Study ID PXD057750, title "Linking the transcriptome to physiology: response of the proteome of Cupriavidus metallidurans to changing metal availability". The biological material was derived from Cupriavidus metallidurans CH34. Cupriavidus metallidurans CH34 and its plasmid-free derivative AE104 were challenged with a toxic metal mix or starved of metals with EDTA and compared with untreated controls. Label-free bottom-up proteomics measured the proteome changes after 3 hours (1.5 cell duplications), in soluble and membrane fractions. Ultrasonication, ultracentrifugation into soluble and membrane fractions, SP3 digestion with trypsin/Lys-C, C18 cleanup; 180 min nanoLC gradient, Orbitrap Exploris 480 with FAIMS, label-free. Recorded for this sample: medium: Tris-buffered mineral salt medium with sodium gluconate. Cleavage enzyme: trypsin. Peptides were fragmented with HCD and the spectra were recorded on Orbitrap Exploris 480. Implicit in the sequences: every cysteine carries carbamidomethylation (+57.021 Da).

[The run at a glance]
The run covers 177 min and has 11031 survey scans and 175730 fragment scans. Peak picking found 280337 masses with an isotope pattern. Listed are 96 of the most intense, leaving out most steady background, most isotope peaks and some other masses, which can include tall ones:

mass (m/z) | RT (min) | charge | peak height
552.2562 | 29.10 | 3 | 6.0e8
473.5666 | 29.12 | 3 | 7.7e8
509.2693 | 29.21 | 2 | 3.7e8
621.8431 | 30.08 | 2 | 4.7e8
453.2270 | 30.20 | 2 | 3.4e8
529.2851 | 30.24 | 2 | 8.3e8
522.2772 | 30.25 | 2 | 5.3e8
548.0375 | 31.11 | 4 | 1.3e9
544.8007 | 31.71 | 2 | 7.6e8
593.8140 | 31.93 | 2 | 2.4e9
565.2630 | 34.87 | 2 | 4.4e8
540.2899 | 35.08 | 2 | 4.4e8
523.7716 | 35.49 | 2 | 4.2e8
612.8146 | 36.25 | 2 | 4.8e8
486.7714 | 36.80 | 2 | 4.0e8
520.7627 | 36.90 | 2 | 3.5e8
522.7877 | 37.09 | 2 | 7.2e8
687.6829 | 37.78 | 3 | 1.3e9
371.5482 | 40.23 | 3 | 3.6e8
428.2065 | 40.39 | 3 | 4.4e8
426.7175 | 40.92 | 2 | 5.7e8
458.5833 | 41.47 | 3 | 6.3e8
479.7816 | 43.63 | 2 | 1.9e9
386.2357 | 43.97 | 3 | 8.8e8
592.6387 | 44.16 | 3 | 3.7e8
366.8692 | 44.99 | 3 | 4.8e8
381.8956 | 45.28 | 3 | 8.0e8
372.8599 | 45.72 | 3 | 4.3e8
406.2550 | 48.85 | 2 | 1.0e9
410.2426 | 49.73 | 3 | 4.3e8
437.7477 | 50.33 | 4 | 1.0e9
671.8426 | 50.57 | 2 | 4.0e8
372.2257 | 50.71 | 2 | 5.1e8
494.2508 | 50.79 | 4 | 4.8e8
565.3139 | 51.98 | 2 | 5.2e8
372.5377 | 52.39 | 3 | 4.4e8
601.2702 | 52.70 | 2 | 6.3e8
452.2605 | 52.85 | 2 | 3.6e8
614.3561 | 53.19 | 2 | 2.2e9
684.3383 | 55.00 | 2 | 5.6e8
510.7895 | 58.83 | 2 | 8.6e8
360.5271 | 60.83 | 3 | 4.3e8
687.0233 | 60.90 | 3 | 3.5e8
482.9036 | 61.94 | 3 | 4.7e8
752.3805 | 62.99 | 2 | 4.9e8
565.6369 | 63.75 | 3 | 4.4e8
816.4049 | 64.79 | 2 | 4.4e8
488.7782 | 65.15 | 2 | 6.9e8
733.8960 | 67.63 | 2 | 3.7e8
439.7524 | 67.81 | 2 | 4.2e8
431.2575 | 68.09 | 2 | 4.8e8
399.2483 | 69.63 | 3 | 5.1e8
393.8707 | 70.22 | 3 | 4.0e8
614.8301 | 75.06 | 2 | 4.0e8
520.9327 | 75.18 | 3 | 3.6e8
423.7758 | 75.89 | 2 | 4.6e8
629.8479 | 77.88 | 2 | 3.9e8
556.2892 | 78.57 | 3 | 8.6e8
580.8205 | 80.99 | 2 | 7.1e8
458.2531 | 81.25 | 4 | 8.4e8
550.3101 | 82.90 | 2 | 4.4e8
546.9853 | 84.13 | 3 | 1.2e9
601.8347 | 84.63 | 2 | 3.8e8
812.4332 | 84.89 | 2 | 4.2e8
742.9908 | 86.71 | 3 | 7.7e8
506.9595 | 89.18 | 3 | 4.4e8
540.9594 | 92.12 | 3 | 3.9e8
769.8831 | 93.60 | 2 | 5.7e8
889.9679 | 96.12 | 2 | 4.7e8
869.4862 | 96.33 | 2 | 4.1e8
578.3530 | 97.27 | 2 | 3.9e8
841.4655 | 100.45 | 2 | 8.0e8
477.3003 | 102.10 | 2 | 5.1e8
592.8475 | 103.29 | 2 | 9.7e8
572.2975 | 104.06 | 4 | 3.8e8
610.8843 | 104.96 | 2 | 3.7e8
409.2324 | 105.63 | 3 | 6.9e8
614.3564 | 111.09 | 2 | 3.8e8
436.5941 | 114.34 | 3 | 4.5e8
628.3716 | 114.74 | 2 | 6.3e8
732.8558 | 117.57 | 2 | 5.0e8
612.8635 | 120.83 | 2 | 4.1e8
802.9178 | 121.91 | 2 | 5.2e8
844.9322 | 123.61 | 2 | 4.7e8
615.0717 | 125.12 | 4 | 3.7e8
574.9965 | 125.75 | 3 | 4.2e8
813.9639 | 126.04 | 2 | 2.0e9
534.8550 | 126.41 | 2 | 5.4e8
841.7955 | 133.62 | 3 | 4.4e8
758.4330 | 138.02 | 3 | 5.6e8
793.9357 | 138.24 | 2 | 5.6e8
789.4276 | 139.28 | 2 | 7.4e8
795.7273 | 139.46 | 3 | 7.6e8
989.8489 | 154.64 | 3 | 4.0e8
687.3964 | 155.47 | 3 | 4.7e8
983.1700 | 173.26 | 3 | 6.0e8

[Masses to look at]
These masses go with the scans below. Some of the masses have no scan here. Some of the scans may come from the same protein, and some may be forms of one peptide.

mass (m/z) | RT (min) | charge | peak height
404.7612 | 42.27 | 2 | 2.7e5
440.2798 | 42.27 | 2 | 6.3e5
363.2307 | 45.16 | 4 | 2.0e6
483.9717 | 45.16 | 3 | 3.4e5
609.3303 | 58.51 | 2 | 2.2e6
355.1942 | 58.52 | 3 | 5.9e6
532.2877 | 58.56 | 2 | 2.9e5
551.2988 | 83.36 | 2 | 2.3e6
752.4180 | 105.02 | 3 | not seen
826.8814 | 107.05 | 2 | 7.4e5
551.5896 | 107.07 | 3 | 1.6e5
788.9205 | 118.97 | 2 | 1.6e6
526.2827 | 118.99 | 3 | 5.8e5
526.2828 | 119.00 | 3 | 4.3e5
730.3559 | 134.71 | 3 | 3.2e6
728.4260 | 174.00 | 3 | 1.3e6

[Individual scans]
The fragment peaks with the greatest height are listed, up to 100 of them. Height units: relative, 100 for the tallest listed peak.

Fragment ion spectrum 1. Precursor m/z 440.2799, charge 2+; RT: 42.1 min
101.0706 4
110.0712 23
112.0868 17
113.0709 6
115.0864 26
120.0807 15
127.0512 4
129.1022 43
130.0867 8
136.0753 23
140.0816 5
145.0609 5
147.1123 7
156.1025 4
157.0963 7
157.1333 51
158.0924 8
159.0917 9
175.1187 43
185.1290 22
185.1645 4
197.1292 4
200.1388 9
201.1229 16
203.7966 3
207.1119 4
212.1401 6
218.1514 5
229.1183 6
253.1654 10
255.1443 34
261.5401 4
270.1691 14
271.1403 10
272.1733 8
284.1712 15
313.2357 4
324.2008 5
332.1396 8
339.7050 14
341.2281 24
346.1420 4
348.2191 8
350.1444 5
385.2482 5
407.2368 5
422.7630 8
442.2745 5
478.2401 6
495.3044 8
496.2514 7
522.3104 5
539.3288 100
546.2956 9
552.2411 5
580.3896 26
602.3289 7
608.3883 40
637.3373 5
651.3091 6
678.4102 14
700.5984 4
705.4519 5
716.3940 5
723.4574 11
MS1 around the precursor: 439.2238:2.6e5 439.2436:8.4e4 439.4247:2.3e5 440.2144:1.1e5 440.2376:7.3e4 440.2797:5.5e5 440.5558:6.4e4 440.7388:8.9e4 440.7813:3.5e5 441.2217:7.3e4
Possible identities: {"ALRPGLPR": "confident"}
Fragment assignments: 112.0868: R-NH3 immonium; 157.1333: a2; 158.0924: y1-NH3; 175.1187: y1; 185.1290: b2; 255.1443: y2-NH3; 270.1691: y5++; 272.1733: y2; 313.2357: a3; 324.2008: b3-NH3; 339.7050: y6-NH3++; 341.2281: b3; 348.2191: y6++; 385.2482: y3; 442.2745: y4; 495.3044: b5; 522.3104: y5-NH3; 539.3288: y5; 580.3896: a6; 608.3883: b6; 678.4102: y6-NH3; 705.4519: b7

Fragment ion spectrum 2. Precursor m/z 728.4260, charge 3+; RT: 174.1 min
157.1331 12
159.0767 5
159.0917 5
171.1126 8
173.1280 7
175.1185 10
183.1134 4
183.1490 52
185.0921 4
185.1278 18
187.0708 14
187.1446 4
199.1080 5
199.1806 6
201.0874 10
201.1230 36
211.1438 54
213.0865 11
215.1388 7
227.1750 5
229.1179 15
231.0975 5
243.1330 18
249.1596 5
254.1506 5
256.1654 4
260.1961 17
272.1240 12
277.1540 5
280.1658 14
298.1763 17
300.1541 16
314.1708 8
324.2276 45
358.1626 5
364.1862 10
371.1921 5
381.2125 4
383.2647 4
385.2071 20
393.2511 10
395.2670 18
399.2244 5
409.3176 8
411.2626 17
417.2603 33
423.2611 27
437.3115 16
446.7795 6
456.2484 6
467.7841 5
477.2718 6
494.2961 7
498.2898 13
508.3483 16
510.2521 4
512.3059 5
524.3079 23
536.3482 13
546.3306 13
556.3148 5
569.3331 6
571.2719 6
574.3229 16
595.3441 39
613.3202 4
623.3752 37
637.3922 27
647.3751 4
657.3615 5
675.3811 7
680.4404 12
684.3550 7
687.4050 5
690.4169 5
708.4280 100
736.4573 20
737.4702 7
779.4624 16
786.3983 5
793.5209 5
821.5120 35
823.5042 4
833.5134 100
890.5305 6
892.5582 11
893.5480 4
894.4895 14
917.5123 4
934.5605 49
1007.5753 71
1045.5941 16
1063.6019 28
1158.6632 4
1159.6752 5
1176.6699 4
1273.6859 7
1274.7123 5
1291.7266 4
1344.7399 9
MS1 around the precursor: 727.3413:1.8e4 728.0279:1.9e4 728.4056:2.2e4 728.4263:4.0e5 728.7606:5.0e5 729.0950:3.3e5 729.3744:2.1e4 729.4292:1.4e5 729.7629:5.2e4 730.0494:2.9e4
Possible identities: {"IPIIAEALADLETPLSLYLK": "confident"}
Fragment assignments: 157.1331: int IA-CO; 159.0767: int AD-CO; 171.1126: int TP-CO; 173.1280: int LS-CO; 183.1134: int LS-H2O; 183.1490: a2; 185.1278: int IA; 187.0708: int AD; 199.1080: int TP; 199.1806: int II-CO; 201.0874: int AE; 201.1230: int LS; 211.1438: b2; 213.0865: int ET-H2O; 215.1388: int LE-CO; 227.1750: int II; 229.1179: int DL; 231.0975: int ET; 243.1330: int LE; 249.1596: int LY-CO; 256.1654: int ALA; 260.1961: y2; 272.1240: int AEA; 277.1540: int LY; 280.1658: int PLS-H2O; 298.1763: int PLS; 300.1541: int LAD; 314.1708: int IAE; 324.2276: b3; 358.1626: int DLE; 364.1862: int SLY; 371.1921: int ALAD; 385.2071: int IAEA; 395.2670: int PIIA; 399.2244: int TPLS; 409.3176: a4; 411.2626: int PLSL; 417.2603: y7++; 423.2611: y3; 437.3115: b4; 467.7841: y8++; 477.2718: int LSLY; 508.3483: b5; 524.3079: int PIIAE; 536.3482: y4; 574.3229: int PLSLY; 595.3441: int PIIAEA; 623.3752: y5; 637.3922: b6; 687.4050: int PLSLYL; 690.4169: b7-H2O; 708.4280: b7; 736.4573: y6; 793.5209: a8; 821.5120: b8; 833.5134: y7; 934.5605: y8; 1007.5753: b10; 1045.5941: y9-H2O; 1063.6019: y9; 1344.7399: y12-H2O

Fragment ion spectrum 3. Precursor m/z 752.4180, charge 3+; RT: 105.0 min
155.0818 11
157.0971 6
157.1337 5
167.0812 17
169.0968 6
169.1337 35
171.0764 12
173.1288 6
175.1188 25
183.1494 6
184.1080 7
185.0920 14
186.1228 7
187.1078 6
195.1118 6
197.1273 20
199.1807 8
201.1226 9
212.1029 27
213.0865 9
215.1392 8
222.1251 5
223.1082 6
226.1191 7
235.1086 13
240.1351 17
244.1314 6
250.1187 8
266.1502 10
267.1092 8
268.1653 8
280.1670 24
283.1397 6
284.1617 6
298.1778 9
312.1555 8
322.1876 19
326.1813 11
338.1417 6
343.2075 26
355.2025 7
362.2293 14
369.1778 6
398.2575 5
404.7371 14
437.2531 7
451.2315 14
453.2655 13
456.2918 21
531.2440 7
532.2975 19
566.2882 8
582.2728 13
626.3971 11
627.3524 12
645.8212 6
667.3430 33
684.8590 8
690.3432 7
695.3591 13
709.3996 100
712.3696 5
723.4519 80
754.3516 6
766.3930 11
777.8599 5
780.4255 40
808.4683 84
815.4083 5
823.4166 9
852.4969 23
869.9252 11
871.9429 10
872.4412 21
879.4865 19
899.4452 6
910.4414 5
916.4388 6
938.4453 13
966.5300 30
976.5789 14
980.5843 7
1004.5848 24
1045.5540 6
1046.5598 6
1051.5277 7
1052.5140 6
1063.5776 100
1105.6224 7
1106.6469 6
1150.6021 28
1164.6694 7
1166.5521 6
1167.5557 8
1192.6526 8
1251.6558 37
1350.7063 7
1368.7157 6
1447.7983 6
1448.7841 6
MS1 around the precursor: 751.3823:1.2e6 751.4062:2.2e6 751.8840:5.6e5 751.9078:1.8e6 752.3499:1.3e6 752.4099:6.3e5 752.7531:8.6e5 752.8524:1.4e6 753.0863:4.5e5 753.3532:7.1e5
Possible identities: {"LRQPVDVPVTSPSVLTEVYR": "confident"}
Fragment assignments: 157.0971: int SP-CO; 167.0812: int SP-H2O; 169.0968: int SV-H2O; 169.1337: int PV-CO; 173.1288: int VT-CO; 175.1188: y1; 185.0920: int SP; 187.1078: int SV; 197.1273: int PV; 201.1226: int VT; 215.1392: int LT; 226.1191: int QP; 266.1502: int PSV-H2O; 280.1670: int PVT-H2O; 284.1617: int PSV; 298.1778: int PVT; 312.1555: int PVD; 355.2025: b6++; 398.2575: b3; 404.7371: b7++; 437.2531: y3; 453.2655: b8++; 532.2975: y9++; 566.2882: y4; 667.3430: y5; 709.3996: b6; 780.4255: y6; 808.4683: b7; 879.4865: y7; 966.5300: y8; 1004.5848: b9; 1045.5540: y9-H2O; 1046.5598: y9-NH3; 1063.5776: y9; 1105.6224: b10; 1150.6021: y10; 1164.6694: a11; 1192.6526: b11; 1251.6558: y11; 1350.7063: y12; 1447.7983: y13
Likely also present: IAHEMLQDIDKETVDFEPNYDGSEKEPGILPAR [z=5] - 322.1876: b3; 343.2075: y3; 451.2315: b4; 456.2918: y4; 582.2728: b5; 626.3971: y6; 695.3591: b6; 723.4519: y7; 823.4166: b7; 852.4969: y8; 938.4453: b8; 980.5843: y9; 1051.5277: b9; 1166.5521: b10; 1368.7157: y13

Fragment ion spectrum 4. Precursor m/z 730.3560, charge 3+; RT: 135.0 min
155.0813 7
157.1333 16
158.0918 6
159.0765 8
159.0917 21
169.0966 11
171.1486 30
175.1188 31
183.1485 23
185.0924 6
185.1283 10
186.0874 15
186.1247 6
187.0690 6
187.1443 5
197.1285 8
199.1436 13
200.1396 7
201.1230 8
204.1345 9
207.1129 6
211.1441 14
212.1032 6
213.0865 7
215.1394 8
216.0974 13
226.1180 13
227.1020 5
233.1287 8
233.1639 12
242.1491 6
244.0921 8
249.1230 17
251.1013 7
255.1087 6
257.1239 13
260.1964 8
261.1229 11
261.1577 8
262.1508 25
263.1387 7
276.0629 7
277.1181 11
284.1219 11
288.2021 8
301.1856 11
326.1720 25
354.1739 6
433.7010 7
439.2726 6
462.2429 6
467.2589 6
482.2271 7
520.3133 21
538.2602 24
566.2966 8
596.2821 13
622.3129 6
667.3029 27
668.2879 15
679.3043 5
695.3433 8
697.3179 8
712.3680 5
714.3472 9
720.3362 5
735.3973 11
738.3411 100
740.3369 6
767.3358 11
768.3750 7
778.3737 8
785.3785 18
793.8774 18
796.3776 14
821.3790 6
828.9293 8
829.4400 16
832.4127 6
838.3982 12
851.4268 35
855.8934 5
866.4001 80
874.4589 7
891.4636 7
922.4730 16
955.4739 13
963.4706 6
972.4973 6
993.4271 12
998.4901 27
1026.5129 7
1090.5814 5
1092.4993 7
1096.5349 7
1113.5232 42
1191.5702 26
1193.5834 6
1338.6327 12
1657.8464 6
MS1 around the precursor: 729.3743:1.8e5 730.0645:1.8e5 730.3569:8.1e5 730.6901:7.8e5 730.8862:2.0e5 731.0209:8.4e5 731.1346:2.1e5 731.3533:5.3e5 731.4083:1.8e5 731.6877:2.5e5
Possible identities: {"VVETHEGNPLDFIAEFESR": "confident"}
Fragment assignments: 157.1333: int IA-CO; 158.0918: y1-NH3; 171.1486: a2; 175.1188: y1; 183.1485: int PL-CO; 185.1283: int IA; 199.1436: b2; 211.1441: int PL; 212.1032: int NP; 233.1639: int FI-CO; 249.1230: int EF-CO; 261.1229: y4-NH3++; 261.1577: int FI; 262.1508: y2; 277.1181: int EF; 326.1720: int PLD; 433.7010: b8++; 482.2271: b9++; 538.2602: y4; 566.2966: b5; 596.2821: b11++; 667.3029: y5; 695.3433: b6; 720.3362: y6-H2O; 738.3411: y6; 851.4268: y7; 866.4001: b8; 998.4901: y8; 1113.5232: y9; 1191.5702: b11; 1338.6327: b12

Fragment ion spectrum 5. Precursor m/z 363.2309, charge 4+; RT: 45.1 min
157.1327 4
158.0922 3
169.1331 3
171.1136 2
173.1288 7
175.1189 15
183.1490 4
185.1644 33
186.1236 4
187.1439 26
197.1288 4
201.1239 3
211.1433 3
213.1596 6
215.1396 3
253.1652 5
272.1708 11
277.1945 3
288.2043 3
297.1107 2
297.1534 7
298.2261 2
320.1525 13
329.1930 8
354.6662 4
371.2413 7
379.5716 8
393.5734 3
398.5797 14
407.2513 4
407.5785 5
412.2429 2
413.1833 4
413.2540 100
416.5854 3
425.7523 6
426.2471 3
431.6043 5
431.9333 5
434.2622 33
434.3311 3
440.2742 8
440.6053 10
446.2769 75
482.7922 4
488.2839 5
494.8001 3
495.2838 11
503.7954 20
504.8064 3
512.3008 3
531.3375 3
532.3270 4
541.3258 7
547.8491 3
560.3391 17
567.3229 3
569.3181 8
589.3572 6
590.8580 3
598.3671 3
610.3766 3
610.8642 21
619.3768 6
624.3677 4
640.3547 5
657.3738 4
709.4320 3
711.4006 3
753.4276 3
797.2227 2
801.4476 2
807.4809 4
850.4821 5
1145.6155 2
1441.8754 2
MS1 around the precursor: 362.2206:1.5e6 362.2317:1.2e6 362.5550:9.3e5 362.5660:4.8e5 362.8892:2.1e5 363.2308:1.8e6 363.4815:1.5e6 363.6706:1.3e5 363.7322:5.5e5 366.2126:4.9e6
Possible identities: {"IVTIRPLAGTRPR": "confident"}
Fragment assignments: 158.0922: y1-NH3; 173.1288: int VT-CO; 175.1189: y1; 183.1490: int PL-CO; 185.1644: a2; 187.1439: int TI-CO; 197.1288: int TI-H2O; 201.1239: int VT; 211.1433: int PL; 213.1596: b2; 215.1396: int TI; 272.1708: y2; 329.1930: y6++; 371.2413: int TIR; 379.5716: y10+++; 413.2540: y11+++; 425.7523: y8-NH3++; 434.2622: y8++; 446.2769: y12+++; 503.7954: y9-NH3++; 560.3391: y10-NH3++; 569.3181: y5-NH3; 610.3766: y11-H2O++; 610.8642: y11-NH3++; 619.3768: y11++; 640.3547: y6-NH3; 657.3738: y6; 850.4821: y8-NH3

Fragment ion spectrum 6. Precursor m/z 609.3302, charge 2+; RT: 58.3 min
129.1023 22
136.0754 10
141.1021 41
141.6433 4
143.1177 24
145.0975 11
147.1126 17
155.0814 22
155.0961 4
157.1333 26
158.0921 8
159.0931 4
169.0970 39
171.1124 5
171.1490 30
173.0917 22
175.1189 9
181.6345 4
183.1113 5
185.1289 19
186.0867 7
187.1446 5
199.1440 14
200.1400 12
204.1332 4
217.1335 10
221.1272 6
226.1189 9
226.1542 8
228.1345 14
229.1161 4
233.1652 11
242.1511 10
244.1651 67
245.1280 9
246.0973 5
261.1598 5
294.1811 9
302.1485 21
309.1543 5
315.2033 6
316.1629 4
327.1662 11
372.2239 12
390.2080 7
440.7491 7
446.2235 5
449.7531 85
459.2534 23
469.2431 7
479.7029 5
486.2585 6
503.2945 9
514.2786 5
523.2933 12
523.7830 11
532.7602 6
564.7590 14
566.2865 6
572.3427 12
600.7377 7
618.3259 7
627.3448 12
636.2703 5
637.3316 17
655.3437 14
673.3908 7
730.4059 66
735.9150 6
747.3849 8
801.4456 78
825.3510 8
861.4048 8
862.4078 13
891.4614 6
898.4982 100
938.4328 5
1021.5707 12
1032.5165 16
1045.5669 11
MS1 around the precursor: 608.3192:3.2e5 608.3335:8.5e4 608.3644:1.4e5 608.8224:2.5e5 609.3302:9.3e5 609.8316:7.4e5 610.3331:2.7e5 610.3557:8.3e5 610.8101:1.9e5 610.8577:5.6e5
Possible identities: {"ATFPAGTLSGAPK": "confident"}
Fragment assignments: 129.1023: y1-H2O; 141.1021: int PA-CO; 145.0975: a2; 147.1126: y1; 155.0814: b2-H2O; 169.0970: int PA; 173.0917: b2; 217.1335: int FP-CO; 226.1189: int PAG; 226.1542: y2-H2O; 244.1651: y2; 245.1280: int FP; 302.1485: b3-H2O; 315.2033: y3; 316.1629: int FPA; 327.1662: int PAGT; 372.2239: y4; 440.7491: y10-H2O++; 449.7531: y10++; 459.2534: y5; 514.2786: y11-H2O++; 572.3427: y6; 673.3908: y7; 730.4059: y8; 801.4456: y9; 898.4982: y10; 1045.5669: y11
Likely also present: ALGLDQDLSQR [z=2] - 175.1189: y1; 185.1289: b2; 242.1511: b3; 390.2080: y3; 503.2945: y4; 861.4048: y7

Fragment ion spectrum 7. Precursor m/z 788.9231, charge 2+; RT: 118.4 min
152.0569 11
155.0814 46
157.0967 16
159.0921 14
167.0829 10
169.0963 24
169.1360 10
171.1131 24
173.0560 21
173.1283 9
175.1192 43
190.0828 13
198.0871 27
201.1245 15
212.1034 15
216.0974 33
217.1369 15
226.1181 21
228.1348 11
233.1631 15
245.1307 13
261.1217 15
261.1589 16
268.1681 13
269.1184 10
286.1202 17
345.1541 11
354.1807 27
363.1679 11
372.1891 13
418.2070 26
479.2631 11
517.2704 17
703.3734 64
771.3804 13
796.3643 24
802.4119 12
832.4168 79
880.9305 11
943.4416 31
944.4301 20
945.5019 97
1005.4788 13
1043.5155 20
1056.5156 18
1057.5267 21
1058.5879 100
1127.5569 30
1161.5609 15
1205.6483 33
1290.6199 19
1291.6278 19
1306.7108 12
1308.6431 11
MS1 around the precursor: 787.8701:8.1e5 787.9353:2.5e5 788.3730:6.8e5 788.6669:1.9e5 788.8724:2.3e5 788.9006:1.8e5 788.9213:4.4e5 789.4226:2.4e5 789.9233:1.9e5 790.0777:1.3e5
Possible identities: {"GVNTFLLESVVGGER": "confident"}
Fragment assignments: 157.0967: b2; 175.1192: y1; 198.0871: int NT-H2O; 216.0974: int NT; 233.1631: int FL-CO; 261.1589: int FL; 345.1541: int NTF-H2O; 354.1807: b4-H2O; 363.1679: int NTF; 372.1891: b4; 418.2070: y4; 517.2704: y5; 703.3734: y7; 832.4168: y8; 945.5019: y9; 1058.5879: y10; 1205.6483: y11; 1306.7108: y12

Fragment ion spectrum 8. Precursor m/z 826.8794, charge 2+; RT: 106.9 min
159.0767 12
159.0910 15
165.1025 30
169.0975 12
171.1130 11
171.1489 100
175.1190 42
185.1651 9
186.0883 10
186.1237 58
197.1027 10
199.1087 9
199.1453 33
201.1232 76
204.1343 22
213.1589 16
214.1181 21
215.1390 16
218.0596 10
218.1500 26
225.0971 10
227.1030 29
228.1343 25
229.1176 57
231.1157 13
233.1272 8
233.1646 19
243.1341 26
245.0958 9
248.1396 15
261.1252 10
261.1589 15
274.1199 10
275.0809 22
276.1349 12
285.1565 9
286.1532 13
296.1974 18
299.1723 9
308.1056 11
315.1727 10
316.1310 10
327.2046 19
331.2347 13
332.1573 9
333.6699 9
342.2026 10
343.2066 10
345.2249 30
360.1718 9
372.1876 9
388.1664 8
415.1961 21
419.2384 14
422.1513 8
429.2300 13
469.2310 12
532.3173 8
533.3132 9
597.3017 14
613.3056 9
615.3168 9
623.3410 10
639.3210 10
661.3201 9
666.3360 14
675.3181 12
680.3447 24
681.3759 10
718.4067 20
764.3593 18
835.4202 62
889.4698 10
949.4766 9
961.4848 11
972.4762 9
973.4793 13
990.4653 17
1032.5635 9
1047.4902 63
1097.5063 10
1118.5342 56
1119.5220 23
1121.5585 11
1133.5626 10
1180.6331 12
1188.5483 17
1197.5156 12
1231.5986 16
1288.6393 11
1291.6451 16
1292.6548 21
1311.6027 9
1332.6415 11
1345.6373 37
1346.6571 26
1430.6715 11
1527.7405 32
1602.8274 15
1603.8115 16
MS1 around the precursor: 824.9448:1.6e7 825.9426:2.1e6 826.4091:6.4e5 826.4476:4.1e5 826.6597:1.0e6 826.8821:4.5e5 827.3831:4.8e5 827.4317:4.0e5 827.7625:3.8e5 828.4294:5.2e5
Possible identities: {"FCGGLAGYFGYDAVR": "confident"}
Fragment assignments: 175.1190: y1; 308.1056: b2; 345.2249: y3; 422.1513: b4; 680.3447: y6; 972.4762: y8-H2O; 990.4653: y8; 1047.4902: y9; 1118.5342: y10; 1231.5986: y11; 1288.6393: y12; 1345.6373: y13
Likely also present: VVQFLASHPM[Oxidation]VESVAYPELESHPDYELAK [z=4] - 199.1453: b2; 218.1500: y2; 327.2046: b3; 331.2347: y3; 623.3410: y5; 835.4202: y7; 1188.5483: y10; 1430.6715: y12; 1527.7405: y13

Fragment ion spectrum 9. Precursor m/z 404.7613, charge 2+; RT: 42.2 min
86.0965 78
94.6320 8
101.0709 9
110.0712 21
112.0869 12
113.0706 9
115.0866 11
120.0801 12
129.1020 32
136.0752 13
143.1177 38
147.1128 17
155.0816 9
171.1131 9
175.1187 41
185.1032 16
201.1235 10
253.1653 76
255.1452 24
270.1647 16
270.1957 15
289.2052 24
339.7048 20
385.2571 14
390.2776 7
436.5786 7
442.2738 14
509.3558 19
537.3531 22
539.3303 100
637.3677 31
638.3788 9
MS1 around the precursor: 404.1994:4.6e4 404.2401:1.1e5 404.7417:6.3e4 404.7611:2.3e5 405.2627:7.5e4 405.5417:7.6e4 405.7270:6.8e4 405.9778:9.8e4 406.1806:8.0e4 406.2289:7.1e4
Against scan 1, the neutral mass is about 71.04 Da lighter. The two peak together, so the shorter may have broken off the longer in the ion source. The peaks in common include scan 1's y1, y3, y4, y5 and y5++. Moved by the same mass: scan 1's b3 to 270.1957 (b2 here), b6 to 537.3531 (b5 here).
Possible identities: {"LRPGLPR": "confident"}
Fragment assignments: 86.0965: L/I immonium; 112.0869: R-NH3 immonium; 143.1177: int GL-CO; 155.0816: int PG; 171.1131: int GL; 175.1187: y1; 253.1653: b2-NH3; 255.1452: y2-NH3; 270.1647: y5++; 270.1957: b2; 339.7048: y6-NH3++; 385.2571: y3; 442.2738: y4; 509.3558: a5; 537.3531: b5; 539.3303: y5

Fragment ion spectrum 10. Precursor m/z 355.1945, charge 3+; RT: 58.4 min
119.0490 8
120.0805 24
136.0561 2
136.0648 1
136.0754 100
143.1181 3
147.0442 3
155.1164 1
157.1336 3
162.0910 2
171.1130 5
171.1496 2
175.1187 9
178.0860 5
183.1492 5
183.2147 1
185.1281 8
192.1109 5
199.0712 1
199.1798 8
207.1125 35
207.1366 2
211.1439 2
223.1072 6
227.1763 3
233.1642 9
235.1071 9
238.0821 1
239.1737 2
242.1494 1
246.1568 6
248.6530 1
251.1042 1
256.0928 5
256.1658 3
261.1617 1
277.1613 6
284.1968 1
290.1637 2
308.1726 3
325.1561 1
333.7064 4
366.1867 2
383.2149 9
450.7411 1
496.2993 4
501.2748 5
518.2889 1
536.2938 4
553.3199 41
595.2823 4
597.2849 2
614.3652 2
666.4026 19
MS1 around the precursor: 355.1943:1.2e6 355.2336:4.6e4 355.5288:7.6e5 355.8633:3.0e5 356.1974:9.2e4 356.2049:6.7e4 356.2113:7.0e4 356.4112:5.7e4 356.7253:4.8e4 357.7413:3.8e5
Possible identities: {"YSFIGLHAR": "confident"}
Fragment assignments: 120.0805: F immonium; 136.0754: Y immonium; 143.1181: int IG-CO; 171.1130: int IG; 175.1187: y1; 192.1109: y3++; 207.1125: int SF-CO; 223.1072: a2; 233.1642: int FI-CO; 235.1071: int SF; 246.1568: y2; 248.6530: y4++; 251.1042: b2; 261.1617: int FI; 277.1613: y5++; 284.1968: int IGL; 308.1726: int GLH; 333.7064: y6++; 366.1867: y3-NH3; 383.2149: y3; 496.2993: y4; 536.2938: y5-NH3; 553.3199: y5; 666.4026: y6

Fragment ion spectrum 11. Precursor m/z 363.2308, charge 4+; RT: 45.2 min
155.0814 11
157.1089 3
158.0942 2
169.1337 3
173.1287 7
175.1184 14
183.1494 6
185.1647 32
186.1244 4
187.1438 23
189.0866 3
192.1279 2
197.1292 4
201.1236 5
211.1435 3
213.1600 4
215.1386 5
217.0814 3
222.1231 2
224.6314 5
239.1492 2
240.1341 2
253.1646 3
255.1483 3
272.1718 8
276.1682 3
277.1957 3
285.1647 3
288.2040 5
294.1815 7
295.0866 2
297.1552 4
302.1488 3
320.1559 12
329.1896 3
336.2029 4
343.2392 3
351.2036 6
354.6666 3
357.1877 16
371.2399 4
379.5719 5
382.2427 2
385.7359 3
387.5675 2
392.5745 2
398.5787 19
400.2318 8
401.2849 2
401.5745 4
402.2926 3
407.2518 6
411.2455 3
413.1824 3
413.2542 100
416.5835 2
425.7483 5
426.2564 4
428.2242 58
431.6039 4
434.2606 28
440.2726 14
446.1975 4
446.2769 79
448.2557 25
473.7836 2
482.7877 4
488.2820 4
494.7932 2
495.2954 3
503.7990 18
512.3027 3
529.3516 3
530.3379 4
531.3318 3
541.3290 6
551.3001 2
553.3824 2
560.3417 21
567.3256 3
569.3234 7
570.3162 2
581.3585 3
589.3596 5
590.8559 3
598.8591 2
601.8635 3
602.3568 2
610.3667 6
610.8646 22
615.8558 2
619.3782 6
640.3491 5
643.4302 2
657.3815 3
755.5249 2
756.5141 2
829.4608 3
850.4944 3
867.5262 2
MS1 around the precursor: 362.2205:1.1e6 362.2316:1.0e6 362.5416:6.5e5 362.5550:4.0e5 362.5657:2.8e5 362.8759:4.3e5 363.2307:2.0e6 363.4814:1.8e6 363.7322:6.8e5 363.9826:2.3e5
Same precursor as scan 5 and at about the same time. Shared peaks include that scan's y2, y6, y6++, y8++, y10+++, y11++, y11+++ and y12+++.
Possible identities: {"IVTIRPLAGTRPR": "confident"}
Fragment assignments: 157.1089: y1-H2O; 158.0942: y1-NH3; 173.1287: int VT-CO; 175.1184: y1; 183.1494: int PL-CO; 185.1647: a2; 187.1438: int TI-CO; 197.1292: int TI-H2O; 201.1236: int VT; 211.1435: int PL; 213.1600: b2; 215.1386: int TI; 255.1483: y2-NH3; 272.1718: y2; 285.1647: y5-NH3++; 329.1896: y6++; 371.2399: int TIR; 379.5719: y10+++; 385.7359: y7++; 411.2455: y3-NH3; 413.2542: y11+++; 425.7483: y8-NH3++; 434.2606: y8++; 446.2769: y12+++; 503.7990: y9-NH3++; 560.3417: y10-NH3++; 581.3585: b11-NH3++; 610.3667: y11-H2O++; 610.8646: y11-NH3++; 619.3782: y11++; 640.3491: y6-NH3; 657.3815: y6; 850.4944: y8-NH3; 867.5262: y8
Likely also present: RAEAPLPGFK [z=3] - 294.1815: y2; 351.2036: y3; 357.1877: b3; 428.2242: b4; 448.2557: y4

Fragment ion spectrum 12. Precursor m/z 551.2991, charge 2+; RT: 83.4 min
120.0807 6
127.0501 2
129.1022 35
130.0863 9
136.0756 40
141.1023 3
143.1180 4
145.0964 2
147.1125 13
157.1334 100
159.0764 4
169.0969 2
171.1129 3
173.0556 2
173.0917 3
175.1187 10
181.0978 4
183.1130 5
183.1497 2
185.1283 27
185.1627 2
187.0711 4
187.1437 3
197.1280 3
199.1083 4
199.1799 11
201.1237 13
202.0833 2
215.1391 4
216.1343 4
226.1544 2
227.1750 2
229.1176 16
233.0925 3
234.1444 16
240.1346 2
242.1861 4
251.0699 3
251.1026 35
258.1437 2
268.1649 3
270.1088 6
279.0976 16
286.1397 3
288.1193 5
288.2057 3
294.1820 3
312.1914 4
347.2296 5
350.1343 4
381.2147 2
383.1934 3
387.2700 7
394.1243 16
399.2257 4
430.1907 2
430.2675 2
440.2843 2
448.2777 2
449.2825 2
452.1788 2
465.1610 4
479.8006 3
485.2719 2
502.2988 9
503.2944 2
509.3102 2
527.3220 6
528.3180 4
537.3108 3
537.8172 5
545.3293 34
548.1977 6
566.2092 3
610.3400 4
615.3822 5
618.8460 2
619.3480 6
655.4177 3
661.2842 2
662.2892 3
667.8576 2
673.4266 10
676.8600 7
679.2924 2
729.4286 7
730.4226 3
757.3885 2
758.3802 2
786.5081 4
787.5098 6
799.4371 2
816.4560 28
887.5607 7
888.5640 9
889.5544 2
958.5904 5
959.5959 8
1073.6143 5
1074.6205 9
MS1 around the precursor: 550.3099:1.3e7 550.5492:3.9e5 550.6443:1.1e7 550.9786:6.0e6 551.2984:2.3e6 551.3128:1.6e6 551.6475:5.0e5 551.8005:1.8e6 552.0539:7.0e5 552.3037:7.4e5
Possible identities: {"DGISNLDVLR": "fairly confident"}
Fragment assignments: 173.0556: b2; 175.1187: y1; 258.1437: a3; 286.1397: b3; 288.2057: y2; 387.2700: y3; 485.2719: y4-NH3; 502.2988: y4; 615.3822: y5; 729.4286: y6; 799.4371: y7-NH3; 816.4560: y7

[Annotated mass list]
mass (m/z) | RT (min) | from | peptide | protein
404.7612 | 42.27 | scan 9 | LRPGLPR | trpE
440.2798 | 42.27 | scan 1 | ALRPGLPR | trpE
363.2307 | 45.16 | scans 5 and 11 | IVTIRPLAGTRPR | trpE
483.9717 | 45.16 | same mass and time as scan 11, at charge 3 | IVTIRPLAGTRPR | trpE
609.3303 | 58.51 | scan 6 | ATFPAGTLSGAPK | trpE
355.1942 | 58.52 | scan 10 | YSFIGLHAR | trpE
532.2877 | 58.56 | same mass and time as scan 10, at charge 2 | YSFIGLHAR | trpE
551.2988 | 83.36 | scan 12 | DGISNLDVLR | trpE
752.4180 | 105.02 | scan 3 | LRQPVDVPVTSPSVLTEVYR | trpE
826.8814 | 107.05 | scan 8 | FCGGLAGYFGYDAVR | trpE
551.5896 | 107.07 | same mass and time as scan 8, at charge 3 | FCGGLAGYFGYDAVR | trpE
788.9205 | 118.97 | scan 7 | GVNTFLLESVVGGER | trpE
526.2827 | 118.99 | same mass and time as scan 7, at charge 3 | GVNTFLLESVVGGER | trpE
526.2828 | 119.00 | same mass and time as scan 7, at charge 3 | GVNTFLLESVVGGER | trpE
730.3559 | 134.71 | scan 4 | VVETHEGNPLDFIAEFESR | trpE
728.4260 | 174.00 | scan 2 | IPIIAEALADLETPLSLYLK | trpE

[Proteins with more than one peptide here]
- Scans 1, 2, 3, 4, 5, 6, 7, 8, 9, 10, 11 and 12: 11 peptides of Anthranilate synthase component 1 (trpE, Q1LIH6). These scans cover residues 17-36, 44-58, 62-70, 88-106, 110-132, 198-217, 313-325 and 396-418 of its 508 residues.